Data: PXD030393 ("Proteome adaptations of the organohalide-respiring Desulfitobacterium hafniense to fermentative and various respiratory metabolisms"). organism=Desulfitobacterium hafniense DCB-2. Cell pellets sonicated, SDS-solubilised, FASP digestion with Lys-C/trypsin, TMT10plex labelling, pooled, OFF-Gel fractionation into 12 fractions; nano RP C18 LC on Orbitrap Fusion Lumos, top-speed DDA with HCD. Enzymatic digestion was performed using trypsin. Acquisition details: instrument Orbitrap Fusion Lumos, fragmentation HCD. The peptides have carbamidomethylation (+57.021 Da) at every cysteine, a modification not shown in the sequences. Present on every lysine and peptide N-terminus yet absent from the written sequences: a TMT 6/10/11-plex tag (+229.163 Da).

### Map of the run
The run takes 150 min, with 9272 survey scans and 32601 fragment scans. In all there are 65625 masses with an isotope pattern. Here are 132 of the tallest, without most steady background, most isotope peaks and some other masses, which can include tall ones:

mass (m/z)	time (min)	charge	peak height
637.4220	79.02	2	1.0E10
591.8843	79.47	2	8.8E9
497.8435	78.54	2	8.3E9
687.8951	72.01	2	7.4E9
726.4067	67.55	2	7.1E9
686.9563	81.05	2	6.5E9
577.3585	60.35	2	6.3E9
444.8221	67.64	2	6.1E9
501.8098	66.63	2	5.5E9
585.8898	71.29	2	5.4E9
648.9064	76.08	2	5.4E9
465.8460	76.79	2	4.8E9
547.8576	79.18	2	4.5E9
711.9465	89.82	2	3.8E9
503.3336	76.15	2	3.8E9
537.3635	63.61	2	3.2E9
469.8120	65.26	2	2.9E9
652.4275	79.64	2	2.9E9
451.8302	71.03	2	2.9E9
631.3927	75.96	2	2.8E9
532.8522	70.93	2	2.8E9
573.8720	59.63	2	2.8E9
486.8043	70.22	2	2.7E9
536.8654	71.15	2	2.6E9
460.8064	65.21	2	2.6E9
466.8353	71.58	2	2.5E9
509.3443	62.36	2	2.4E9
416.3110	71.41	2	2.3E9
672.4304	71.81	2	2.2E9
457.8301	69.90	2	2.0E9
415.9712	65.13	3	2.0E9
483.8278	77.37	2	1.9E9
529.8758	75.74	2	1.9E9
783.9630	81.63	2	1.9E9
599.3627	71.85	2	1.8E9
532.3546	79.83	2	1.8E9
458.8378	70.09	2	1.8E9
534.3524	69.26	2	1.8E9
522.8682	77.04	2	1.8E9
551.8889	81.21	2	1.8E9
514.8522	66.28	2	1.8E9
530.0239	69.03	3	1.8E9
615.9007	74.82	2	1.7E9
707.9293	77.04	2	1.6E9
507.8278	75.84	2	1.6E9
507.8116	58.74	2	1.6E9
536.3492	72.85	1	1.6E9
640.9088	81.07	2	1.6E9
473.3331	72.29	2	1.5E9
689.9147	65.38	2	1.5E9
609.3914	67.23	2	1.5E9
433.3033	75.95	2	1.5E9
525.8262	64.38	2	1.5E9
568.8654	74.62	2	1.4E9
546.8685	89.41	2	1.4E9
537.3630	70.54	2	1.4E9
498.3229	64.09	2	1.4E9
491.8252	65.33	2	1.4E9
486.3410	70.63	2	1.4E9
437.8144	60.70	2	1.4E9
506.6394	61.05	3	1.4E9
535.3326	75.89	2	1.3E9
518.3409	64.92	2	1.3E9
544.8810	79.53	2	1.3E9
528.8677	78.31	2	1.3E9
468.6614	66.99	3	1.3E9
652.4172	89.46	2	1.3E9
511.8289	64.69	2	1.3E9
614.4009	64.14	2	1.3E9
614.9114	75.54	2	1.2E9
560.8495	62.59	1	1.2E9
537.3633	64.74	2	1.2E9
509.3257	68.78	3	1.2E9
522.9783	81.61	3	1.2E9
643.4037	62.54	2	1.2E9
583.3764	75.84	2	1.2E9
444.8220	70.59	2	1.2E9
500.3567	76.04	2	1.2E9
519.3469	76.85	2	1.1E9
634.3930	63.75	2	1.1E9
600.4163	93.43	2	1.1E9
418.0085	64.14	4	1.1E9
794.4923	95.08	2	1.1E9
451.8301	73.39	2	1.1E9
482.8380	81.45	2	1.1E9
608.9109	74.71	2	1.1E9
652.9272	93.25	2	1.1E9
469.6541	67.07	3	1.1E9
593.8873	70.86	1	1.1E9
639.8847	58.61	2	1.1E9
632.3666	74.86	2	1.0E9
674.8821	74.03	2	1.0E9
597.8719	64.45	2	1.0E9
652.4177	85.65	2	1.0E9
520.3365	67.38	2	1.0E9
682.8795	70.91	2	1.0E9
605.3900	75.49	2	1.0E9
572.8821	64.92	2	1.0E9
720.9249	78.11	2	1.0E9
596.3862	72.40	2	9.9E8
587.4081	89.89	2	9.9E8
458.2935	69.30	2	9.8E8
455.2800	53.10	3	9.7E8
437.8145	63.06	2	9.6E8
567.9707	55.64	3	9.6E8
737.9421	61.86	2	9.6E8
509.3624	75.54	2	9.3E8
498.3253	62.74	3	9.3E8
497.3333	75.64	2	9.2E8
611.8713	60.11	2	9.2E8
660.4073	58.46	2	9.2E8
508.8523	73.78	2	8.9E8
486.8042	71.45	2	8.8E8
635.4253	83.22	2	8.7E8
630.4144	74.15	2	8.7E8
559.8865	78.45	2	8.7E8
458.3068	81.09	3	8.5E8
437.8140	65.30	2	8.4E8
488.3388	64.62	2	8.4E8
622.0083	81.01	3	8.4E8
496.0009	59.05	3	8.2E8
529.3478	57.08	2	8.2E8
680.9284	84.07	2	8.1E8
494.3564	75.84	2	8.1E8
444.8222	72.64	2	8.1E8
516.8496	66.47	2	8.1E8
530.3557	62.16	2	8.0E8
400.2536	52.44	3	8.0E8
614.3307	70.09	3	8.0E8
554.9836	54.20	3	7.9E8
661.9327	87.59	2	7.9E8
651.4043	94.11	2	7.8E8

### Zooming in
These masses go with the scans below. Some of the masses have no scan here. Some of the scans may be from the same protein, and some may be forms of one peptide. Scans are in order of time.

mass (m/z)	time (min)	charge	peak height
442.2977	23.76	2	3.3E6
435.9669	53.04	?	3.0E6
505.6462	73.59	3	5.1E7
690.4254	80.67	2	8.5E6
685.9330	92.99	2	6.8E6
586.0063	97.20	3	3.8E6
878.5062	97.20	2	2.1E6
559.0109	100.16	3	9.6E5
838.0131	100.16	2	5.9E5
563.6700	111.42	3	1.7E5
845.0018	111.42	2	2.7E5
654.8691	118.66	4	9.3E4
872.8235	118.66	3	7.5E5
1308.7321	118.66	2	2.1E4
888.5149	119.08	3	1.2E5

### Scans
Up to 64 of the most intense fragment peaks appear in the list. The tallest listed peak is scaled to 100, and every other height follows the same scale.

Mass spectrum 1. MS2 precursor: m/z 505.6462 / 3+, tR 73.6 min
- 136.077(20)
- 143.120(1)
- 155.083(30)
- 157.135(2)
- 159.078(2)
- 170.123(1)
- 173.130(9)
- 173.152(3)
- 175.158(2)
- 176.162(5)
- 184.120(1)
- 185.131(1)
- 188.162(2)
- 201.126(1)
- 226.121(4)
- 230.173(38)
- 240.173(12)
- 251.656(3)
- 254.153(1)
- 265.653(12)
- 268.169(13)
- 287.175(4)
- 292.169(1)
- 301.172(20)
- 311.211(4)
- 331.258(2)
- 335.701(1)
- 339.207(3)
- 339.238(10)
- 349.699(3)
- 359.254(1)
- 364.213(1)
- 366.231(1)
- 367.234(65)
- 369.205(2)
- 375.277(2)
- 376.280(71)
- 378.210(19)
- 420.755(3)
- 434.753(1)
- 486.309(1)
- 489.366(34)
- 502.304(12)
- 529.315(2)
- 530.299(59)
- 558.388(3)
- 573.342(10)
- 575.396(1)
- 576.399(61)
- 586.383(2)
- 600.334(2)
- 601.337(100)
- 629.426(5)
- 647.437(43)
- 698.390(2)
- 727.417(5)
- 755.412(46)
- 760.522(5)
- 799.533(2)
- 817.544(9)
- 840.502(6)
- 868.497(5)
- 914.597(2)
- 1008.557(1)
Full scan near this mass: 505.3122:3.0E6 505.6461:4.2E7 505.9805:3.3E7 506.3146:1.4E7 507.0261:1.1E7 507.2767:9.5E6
Rank 1: HYAPGLASLK (prob. 99%)
From: Histone deacetylase superfamily (Dhaf_2733, B8FWE7)
Assignments: {"imm(Y)": 136.077, "internal PG": 155.083, "internal LA-CO": 157.135, "internal AS": 159.078, "internal SL-CO": 173.130, "b1++": 184.120, "internal LA": 185.131, "internal SL": 201.126, "internal APG": 226.121, "intact tag": 230.173, "b2++": 265.653, "internal PGL": 268.169, "b3-H2O++": 292.169, "b3++": 301.172, "internal APGL": 339.207, "a1": 339.238, "b4++": 349.699, "y1-NH3": 359.254, "b1": 367.234, "b5-H2O++": 369.205, "y1": 376.280, "b5++": 378.210, "b6++": 434.753, "y2": 489.366, "a2": 502.304, "b2": 530.299, "y3-H2O": 558.388, "a3": 573.342, "y3": 576.399, "b3": 601.337, "y4-H2O": 629.426, "y4": 647.437, "b4": 698.390, "a5": 727.417, "b5": 755.412, "y5": 760.522, "y6-H2O": 799.533, "y6": 817.544, "a6": 840.502, "b6": 868.497, "y7": 914.597, "b8-H2O": 1008.557}

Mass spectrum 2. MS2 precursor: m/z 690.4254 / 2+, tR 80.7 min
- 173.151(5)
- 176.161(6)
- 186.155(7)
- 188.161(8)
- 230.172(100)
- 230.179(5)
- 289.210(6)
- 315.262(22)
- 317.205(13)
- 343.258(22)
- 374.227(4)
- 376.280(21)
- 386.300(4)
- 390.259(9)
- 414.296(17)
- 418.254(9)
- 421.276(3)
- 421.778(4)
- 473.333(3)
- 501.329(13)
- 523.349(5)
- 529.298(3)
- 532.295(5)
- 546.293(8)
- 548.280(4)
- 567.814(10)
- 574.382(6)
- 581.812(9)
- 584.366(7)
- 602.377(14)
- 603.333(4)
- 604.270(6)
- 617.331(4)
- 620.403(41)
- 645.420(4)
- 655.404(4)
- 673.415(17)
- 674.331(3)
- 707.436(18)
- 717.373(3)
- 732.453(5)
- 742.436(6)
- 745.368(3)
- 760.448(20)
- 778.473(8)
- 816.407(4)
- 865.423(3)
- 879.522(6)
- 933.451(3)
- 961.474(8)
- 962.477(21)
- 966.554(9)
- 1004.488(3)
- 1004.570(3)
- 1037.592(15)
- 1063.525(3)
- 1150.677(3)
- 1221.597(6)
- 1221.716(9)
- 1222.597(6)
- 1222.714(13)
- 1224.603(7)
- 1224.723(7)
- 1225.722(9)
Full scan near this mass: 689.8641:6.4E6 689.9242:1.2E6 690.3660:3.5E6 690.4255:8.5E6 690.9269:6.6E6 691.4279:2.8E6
Rank 1: IASTASPFK (prob. 99%)
From: Threonine synthase (Dhaf_3053, B8G015)
Assignments: {"intact tag": 230.172, "a1": 315.262, "b1": 343.258, "y1": 376.280, "a2": 386.300, "b2": 414.296, "a3": 473.333, "b3": 501.329, "y2": 523.349, "a4": 574.382, "b4-H2O": 584.366, "b4": 602.377, "y3": 620.403, "a5": 645.420, "b5-H2O": 655.404, "b5": 673.415, "y4": 707.436, "a6": 732.453, "b6-H2O": 742.436, "b6": 760.448, "y5": 778.473, "y6": 879.522, "y7": 966.554, "b8": 1004.570, "y8": 1037.592}

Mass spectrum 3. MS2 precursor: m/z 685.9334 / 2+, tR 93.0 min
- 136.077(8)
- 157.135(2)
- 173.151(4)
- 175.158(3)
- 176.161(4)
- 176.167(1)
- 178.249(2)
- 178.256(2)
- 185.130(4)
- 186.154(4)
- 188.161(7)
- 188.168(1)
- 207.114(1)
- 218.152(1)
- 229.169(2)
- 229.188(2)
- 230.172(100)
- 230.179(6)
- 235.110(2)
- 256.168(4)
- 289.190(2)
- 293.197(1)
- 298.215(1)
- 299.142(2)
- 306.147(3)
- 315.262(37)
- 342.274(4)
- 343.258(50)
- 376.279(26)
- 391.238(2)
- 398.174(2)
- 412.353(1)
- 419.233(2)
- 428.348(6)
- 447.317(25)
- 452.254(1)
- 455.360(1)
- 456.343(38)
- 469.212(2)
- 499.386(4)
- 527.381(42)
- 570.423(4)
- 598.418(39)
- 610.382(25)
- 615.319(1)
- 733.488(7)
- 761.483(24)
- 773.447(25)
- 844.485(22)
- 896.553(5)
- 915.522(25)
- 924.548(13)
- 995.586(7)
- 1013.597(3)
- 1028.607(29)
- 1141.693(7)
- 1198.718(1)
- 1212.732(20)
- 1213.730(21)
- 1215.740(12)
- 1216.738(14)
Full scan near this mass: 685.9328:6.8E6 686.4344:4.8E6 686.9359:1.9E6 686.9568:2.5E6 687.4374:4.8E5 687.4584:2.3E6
Rank 1: ILAAYYAK (prob. 99%)
From: Threonine synthase (Dhaf_3053, B8G015)
Assignments: {"imm(Y)": 136.077, "internal LA-CO": 157.135, "internal LA": 185.130, "internal AY-CO": 207.114, "intact tag": 230.172, "internal AY": 235.110, "internal LAA": 256.168, "internal AAY": 306.147, "a1": 315.262, "b1": 343.258, "y1": 376.279, "internal AYY": 398.174, "internal LAAY": 419.233, "a2": 428.348, "y2": 447.317, "b2": 456.343, "internal AAYY": 469.212, "a3": 499.386, "b3": 527.381, "a4": 570.423, "b4": 598.418, "y3": 610.382, "a5": 733.488, "b5": 761.483, "y4": 773.447, "y5": 844.485, "a6": 896.553, "y6": 915.522, "b6": 924.548, "b7": 995.586, "y7": 1028.607}

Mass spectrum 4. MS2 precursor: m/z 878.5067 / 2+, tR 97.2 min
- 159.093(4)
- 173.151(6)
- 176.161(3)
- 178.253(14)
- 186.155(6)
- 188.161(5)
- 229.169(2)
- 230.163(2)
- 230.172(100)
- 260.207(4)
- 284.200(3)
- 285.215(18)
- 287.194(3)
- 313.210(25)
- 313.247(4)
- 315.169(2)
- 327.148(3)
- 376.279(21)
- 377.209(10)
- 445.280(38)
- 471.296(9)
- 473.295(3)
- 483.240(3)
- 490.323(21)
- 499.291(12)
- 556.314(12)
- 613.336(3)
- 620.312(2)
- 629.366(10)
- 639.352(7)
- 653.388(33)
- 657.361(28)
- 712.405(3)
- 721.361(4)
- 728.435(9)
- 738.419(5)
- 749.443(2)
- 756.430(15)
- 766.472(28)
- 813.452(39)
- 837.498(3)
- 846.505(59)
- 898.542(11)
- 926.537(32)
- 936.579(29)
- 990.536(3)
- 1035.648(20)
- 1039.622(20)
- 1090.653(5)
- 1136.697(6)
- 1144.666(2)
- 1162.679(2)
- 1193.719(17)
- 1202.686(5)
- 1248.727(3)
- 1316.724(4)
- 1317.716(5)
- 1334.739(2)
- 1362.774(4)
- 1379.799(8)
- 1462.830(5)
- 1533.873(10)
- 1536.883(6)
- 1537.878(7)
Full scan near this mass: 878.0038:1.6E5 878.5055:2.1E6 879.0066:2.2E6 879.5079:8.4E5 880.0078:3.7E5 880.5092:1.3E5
Rank 1: M[+15.9949]WGTVGIIYNK (prob. 99%)
From: Extracellular solute-binding protein family 1 (Dhaf_2583, B8FVA1)
Assignments: {"imm(W)": 159.093, "intact tag": 230.172, "internal GII": 284.200, "internal GTVG": 315.169, "y1": 376.279, "b1": 377.209, "y2-NH3": 473.295, "y2": 490.323, "b2-CH4SO": 499.291, "b3-CH4SO": 556.314, "b3": 620.312, "y3": 653.388, "b4-CH4SO": 657.361, "b4": 721.361, "y4-NH3": 749.443, "b5-CH4SO": 756.430, "y4": 766.472, "b6-CH4SO": 813.452, "parent-CH4SO++": 846.505, "b7-CH4SO": 926.537, "y6": 936.579, "b7": 990.536, "y7": 1035.648, "b8-CH4SO": 1039.622, "y8": 1136.697, "y9": 1193.719, "b9-CH4SO": 1202.686, "b10-CH4SO": 1316.724, "b10-CH4SO isotope": 1317.716, "y10-NH3": 1362.774, "y10": 1379.799}

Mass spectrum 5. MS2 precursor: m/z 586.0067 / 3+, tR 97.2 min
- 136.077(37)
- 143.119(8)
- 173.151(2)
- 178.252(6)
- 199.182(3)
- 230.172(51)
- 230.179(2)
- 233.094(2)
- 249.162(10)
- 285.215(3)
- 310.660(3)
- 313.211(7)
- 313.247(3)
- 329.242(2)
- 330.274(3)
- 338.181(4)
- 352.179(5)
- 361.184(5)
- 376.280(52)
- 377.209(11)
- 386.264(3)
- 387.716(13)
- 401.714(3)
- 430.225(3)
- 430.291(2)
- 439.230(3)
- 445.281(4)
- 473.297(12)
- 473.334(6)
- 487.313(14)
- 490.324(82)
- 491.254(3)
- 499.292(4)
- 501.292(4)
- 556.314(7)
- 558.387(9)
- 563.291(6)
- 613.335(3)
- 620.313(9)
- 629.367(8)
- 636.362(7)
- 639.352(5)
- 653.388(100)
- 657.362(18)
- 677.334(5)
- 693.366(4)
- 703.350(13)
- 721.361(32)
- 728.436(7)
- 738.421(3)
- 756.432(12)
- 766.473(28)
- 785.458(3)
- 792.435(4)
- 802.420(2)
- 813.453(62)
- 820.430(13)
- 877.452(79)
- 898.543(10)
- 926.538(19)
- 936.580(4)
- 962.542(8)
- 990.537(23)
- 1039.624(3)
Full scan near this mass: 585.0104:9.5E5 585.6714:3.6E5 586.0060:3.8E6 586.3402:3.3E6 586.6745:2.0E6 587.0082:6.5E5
Same neutral mass as scan 4, at another charge and at about the same time. Recurring here: scan 4's b3, b4, b7, y1, y2, y3, y4 and y6.
Rank 1: M[+15.9949]WGTVGIIYNK (prob. 98%)
From: Extracellular solute-binding protein family 1 (Dhaf_2583, B8FVA1)
Assignments: {"imm(Y)": 136.077, "intact tag": 230.172, "y1": 376.280, "b1": 377.209, "y2-NH3": 473.297, "y2": 490.324, "b2-CH4SO": 499.292, "b3-CH4SO": 556.314, "b2": 563.291, "b3": 620.313, "y3-NH3": 636.362, "y3": 653.388, "b4-CH4SO": 657.362, "a4": 693.366, "b4-H2O": 703.350, "b4": 721.361, "b5-CH4SO": 756.432, "y4": 766.473, "a5": 792.435, "b5-H2O": 802.420, "b6-CH4SO": 813.453, "b5": 820.430, "b6": 877.452, "b7-CH4SO": 926.538, "y6": 936.580, "a7": 962.542, "b7": 990.537, "b8-CH4SO": 1039.624}

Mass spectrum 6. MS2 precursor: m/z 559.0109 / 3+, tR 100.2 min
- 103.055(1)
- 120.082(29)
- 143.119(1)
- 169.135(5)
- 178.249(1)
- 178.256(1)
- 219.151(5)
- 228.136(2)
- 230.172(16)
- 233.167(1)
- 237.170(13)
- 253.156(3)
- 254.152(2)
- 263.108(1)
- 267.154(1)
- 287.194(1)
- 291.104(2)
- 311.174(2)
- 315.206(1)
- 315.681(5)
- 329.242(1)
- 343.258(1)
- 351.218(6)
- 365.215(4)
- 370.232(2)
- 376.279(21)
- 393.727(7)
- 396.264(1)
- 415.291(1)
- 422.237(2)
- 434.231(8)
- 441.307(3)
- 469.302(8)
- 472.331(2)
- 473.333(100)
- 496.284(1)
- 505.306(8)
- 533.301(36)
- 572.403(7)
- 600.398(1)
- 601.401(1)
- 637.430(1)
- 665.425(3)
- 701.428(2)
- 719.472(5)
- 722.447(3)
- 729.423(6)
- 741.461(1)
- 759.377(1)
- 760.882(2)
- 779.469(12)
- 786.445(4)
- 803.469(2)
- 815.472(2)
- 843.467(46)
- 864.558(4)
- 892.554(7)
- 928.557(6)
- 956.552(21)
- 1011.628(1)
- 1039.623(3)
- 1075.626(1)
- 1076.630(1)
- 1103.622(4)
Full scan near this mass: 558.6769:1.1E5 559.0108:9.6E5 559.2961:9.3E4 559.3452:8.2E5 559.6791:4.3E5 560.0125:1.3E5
Rank 1: GM[+15.9949]VPVGGLFVPK (prob. 99%)
From: Threonine synthase (Dhaf_3053, B8G015)
Assignments: {"imm(F)": 120.082, "internal GGL": 228.136, "intact tag": 230.172, "y2++": 237.170, "internal PVG": 254.152, "b1": 287.194, "internal PVGG": 311.174, "b2-CH4SO": 370.232, "y1": 376.279, "b2": 434.231, "b3-CH4SO": 469.302, "y2": 473.333, "a3": 505.306, "b3": 533.301, "y3": 572.403, "b5-CH4SO": 665.425, "a5": 701.428, "y4": 719.472, "b6-CH4SO": 722.447, "b5": 729.423, "b7-CH4SO": 779.469, "b6": 786.445, "a7": 815.472, "b7": 843.467, "b8-CH4SO": 892.554, "a8": 928.557, "b8": 956.552, "b9-CH4SO": 1039.623, "a9": 1075.626, "a9 isotope": 1076.630, "b9": 1103.622}

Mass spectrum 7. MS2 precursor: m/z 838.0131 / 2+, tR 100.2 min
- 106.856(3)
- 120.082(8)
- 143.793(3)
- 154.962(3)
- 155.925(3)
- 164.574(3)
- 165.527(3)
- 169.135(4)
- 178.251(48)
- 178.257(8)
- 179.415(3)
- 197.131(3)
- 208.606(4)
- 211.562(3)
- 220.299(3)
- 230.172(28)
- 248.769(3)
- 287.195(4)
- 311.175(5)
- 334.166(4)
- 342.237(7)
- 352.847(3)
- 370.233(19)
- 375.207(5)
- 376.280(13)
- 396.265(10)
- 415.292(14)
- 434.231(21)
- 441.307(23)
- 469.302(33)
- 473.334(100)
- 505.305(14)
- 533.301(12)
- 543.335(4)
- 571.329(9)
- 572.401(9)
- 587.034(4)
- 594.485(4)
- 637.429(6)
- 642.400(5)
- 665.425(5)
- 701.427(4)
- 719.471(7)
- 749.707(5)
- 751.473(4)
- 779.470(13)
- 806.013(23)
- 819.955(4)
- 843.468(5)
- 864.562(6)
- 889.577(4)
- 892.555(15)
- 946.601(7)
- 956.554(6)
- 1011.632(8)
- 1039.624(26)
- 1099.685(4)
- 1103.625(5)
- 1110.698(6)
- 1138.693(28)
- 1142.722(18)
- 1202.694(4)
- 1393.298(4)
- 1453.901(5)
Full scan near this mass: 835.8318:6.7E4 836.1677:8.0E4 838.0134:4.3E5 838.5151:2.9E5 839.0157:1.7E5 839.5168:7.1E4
Same neutral mass as scan 6, at another charge and at about the same time. The peaks in common include scan 6's b3, b7, b8, b9, y1, y2, y3 and y4.
Rank 1: GM[+15.9949]VPVGGLFVPK (prob. 99%)
From: Threonine synthase (Dhaf_3053, B8G015)
Assignments: {"imm(F)": 120.082, "intact tag": 230.172, "b1": 287.195, "internal PVGG": 311.175, "b2-CH4SO": 370.233, "internal GGLF": 375.207, "y1": 376.280, "b2": 434.231, "b3-CH4SO": 469.302, "y2": 473.334, "a3": 505.305, "b3": 533.301, "internal PVGGLF": 571.329, "y3": 572.401, "b5-CH4SO": 665.425, "y4": 719.471, "b7-CH4SO": 779.470, "parent-CH4SO++": 806.013, "b7": 843.468, "y6": 889.577, "b8-CH4SO": 892.555, "y7": 946.601, "b8": 956.554, "b9-CH4SO": 1039.624, "b9": 1103.625, "b10-CH4SO": 1138.693, "y9": 1142.722, "b10": 1202.694}

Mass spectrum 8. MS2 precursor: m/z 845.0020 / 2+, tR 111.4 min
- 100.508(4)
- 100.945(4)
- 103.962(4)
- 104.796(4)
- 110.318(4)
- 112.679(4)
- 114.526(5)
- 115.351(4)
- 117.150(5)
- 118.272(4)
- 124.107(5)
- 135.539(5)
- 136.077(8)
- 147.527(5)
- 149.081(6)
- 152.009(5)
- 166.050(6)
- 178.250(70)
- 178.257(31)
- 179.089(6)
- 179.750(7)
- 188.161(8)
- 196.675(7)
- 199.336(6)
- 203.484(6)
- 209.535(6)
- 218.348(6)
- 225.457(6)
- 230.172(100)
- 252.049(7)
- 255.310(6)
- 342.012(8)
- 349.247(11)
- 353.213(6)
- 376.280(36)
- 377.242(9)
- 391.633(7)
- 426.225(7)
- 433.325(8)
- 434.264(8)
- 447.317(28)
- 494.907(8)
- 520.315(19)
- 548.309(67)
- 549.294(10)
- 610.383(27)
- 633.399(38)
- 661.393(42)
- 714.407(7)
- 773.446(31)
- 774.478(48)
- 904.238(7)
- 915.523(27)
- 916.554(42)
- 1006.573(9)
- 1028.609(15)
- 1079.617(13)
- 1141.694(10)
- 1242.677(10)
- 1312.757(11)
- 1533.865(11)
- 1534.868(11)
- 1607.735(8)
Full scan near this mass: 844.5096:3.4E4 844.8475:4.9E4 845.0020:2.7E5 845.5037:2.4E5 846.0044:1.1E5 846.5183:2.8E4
Relative to scan 3, this peptide measures about 318.14 Da heavier. Shared peaks include that scan's y1, y2, y3, y4, y6 and y7. Moved by the same mass: that scan's b1 to 661.393 (b4 here), b2 to 774.478 (b5 here), b4 to 916.554 (b7 here), b5 to 1079.617 (b8 here), b6 to 1242.677 (b9 here).
Rank 1: FGNILAAYYAK (prob. 99%)
From: Threonine synthase (Dhaf_3053, B8G015)
Assignments: {"imm(Y)": 136.077, "intact tag": 230.172, "a1": 349.247, "y1": 376.280, "b1": 377.242, "b2": 434.264, "y2": 447.317, "a3": 520.315, "b3": 548.309, "y3": 610.383, "a4": 633.399, "b4": 661.393, "y4": 773.446, "b5": 774.478, "y6": 915.523, "b7": 916.554, "y7": 1028.609, "b8": 1079.617, "y8": 1141.694, "b9": 1242.677, "y10": 1312.757}

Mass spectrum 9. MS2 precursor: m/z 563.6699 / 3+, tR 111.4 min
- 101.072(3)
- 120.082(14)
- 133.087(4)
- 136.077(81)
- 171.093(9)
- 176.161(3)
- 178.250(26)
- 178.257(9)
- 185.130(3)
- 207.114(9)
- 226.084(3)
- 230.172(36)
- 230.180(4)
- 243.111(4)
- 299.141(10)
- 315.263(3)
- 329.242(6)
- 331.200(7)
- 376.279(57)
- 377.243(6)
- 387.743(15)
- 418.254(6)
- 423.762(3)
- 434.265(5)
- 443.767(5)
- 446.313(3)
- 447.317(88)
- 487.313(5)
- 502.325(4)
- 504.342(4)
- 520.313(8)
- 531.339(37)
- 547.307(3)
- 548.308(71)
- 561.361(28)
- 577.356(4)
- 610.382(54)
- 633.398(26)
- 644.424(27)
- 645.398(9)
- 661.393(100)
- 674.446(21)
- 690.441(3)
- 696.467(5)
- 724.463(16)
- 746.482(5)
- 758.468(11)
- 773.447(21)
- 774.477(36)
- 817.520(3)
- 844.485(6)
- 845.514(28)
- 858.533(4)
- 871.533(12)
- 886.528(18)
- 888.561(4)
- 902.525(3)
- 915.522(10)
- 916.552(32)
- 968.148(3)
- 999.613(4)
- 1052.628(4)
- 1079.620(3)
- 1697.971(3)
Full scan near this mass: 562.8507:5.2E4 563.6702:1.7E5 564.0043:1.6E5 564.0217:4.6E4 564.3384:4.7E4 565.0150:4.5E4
Same neutral mass as scan 8, at another charge and at about the same time. The peaks in common include scan 8's b5, b7, b8, y1, y2, y3, y4 and y6.
Rank 1: FGNILAAYYAK (prob. 99%)
From: Threonine synthase (Dhaf_3053, B8G015)
Assignments: {"imm(F)": 120.082, "imm(Y)": 136.077, "internal LA": 185.130, "intact tag": 230.172, "y1": 376.279, "b1": 377.243, "b2": 434.265, "y2": 447.317, "a3": 520.313, "b3": 548.308, "y3": 610.382, "a4": 633.398, "b4": 661.393, "a5": 746.482, "y4": 773.447, "b5": 774.477, "a6": 817.520, "y5": 844.485, "b6": 845.514, "a7": 888.561, "y6": 915.522, "b7": 916.552, "b8": 1079.620}

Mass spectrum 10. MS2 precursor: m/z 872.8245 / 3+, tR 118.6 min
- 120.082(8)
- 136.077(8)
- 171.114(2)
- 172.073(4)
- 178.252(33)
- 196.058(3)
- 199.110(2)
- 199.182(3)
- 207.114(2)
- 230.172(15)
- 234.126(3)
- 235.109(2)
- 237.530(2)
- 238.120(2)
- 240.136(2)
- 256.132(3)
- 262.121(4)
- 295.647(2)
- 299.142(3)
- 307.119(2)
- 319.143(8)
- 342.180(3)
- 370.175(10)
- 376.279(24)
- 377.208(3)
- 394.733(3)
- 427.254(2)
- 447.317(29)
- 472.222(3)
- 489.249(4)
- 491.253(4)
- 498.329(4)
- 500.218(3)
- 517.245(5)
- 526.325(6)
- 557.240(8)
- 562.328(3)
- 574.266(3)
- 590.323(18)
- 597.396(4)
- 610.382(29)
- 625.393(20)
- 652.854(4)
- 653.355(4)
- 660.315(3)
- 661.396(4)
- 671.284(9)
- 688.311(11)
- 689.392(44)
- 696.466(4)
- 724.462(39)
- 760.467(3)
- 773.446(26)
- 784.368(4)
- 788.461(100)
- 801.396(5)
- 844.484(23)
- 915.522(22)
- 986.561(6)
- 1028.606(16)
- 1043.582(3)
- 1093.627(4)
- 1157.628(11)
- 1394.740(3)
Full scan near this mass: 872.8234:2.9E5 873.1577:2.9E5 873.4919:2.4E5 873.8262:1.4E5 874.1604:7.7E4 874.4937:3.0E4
Compared with scan 8, this peptide measures about 927.46 Da heavier. Recurring here: that scan's y1, y2, y3, y4, y6 and y7.
Rank 1: M[+15.9949]NVVVPTGNFGNILAAYYAK (prob. 99%)
From: Threonine synthase (Dhaf_3053, B8G015)
Assignments: {"imm(F)": 120.082, "imm(Y)": 136.077, "internal PT-CO": 171.114, "internal GN": 172.073, "internal PT": 199.110, "internal AY-CO": 207.114, "intact tag": 230.172, "internal NF-CO": 234.126, "internal AY": 235.109, "internal PTG-H2O": 238.120, "internal PTG": 256.132, "internal NF": 262.121, "internal GNF": 319.143, "internal PTGN": 370.175, "y1": 376.279, "b1": 377.208, "b2-CH4SO": 427.254, "y2": 447.317, "b2": 491.253, "internal PTGNF": 517.245, "b3-CH4SO": 526.325, "a3": 562.328, "internal PTGNFG": 574.266, "b3": 590.323, "y3": 610.382, "b4-CH4SO": 625.393, "a4": 661.396, "b4": 689.392, "b5-CH4SO": 724.462, "a5": 760.467, "y4": 773.446, "b5": 788.461, "y5": 844.484, "y6": 915.522, "b7": 986.561, "y7": 1028.606, "b8": 1043.582, "b9-CH4SO": 1093.627, "b9": 1157.628}

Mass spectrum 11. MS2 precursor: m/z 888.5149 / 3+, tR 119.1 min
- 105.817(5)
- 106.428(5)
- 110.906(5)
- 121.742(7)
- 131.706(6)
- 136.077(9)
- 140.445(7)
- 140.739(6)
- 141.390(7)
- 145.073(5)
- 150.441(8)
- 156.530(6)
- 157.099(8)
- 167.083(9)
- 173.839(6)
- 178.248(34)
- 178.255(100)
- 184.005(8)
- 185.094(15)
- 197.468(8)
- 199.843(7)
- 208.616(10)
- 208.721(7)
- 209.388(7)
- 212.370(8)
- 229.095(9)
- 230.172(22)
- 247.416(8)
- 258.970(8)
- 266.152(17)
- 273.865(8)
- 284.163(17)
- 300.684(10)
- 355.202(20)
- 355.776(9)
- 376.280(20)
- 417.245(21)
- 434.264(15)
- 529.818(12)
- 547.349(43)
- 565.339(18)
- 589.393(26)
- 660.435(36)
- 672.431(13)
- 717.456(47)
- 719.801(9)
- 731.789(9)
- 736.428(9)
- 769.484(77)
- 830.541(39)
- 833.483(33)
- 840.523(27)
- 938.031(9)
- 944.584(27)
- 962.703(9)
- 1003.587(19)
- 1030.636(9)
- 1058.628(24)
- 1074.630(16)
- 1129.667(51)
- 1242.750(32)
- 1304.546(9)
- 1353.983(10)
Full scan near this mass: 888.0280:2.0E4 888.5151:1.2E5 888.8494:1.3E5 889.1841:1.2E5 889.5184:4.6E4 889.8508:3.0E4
Rank 1: FGIIGLNNALPSVAYAPM[+15.9949]GGVK (prob. 99%)
From: Aldehyde Dehydrogenase (Dhaf_2634, B8FW48)
Assignments: {"imm(Y)": 136.077, "intact tag": 230.172, "internal PSV-H2O": 266.152, "internal PSV": 284.163, "internal PSVA": 355.202, "y1": 376.280, "y6++": 417.245, "b2": 434.264, "b3": 547.349, "y4": 589.393, "b4": 660.435, "y5-CH4SO": 672.431, "b5": 717.456, "y5": 736.428, "y6-CH4SO": 769.484, "b6": 830.541, "y6": 833.483, "y7-CH4SO": 840.523, "b7": 944.584, "y8-CH4SO": 1003.587, "a8": 1030.636, "b8": 1058.628, "y9-CH4SO": 1074.630, "b9": 1129.667, "b10": 1242.750}

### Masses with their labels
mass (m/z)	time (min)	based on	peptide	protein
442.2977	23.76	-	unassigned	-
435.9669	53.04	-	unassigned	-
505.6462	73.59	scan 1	HYAPGLASLK	Histone deacetylase superfamily (B8FWE7)
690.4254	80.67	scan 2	IASTASPFK	Threonine synthase (B8G015)
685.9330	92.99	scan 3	ILAAYYAK	Threonine synthase (B8G015)
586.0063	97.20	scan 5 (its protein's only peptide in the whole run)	M[+15.9949]WGTVGIIYNK	Extracellular solute-binding protein family 1 (B8FVA1) (rests on one peptide)
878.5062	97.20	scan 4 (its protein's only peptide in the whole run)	M[+15.9949]WGTVGIIYNK	Extracellular solute-binding protein family 1 (B8FVA1) (rests on one peptide)
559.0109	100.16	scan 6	GM[+15.9949]VPVGGLFVPK	Threonine synthase (B8G015)
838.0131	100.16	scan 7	GM[+15.9949]VPVGGLFVPK	Threonine synthase (B8G015)
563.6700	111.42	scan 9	FGNILAAYYAK	Threonine synthase (B8G015)
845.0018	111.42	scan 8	FGNILAAYYAK	Threonine synthase (B8G015)
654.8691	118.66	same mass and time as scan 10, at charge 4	M[+15.9949]NVVVPTGNFGNILAAYYAK	Threonine synthase (B8G015)
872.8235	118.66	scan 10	M[+15.9949]NVVVPTGNFGNILAAYYAK	Threonine synthase (B8G015)
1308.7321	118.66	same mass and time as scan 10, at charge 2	M[+15.9949]NVVVPTGNFGNILAAYYAK	Threonine synthase (B8G015)
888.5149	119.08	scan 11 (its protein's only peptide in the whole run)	FGIIGLNNALPSVAYAPM[+15.9949]GGVK	Aldehyde Dehydrogenase (B8FW48) (rests on one peptide)

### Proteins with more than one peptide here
- Scans 2, 3, 6, 7, 8, 9 and 10: 5 peptides of Threonine synthase (Dhaf_3053, B8G015). These scans cover residues 22-33, 256-275 and 418-426 of its 494 residues.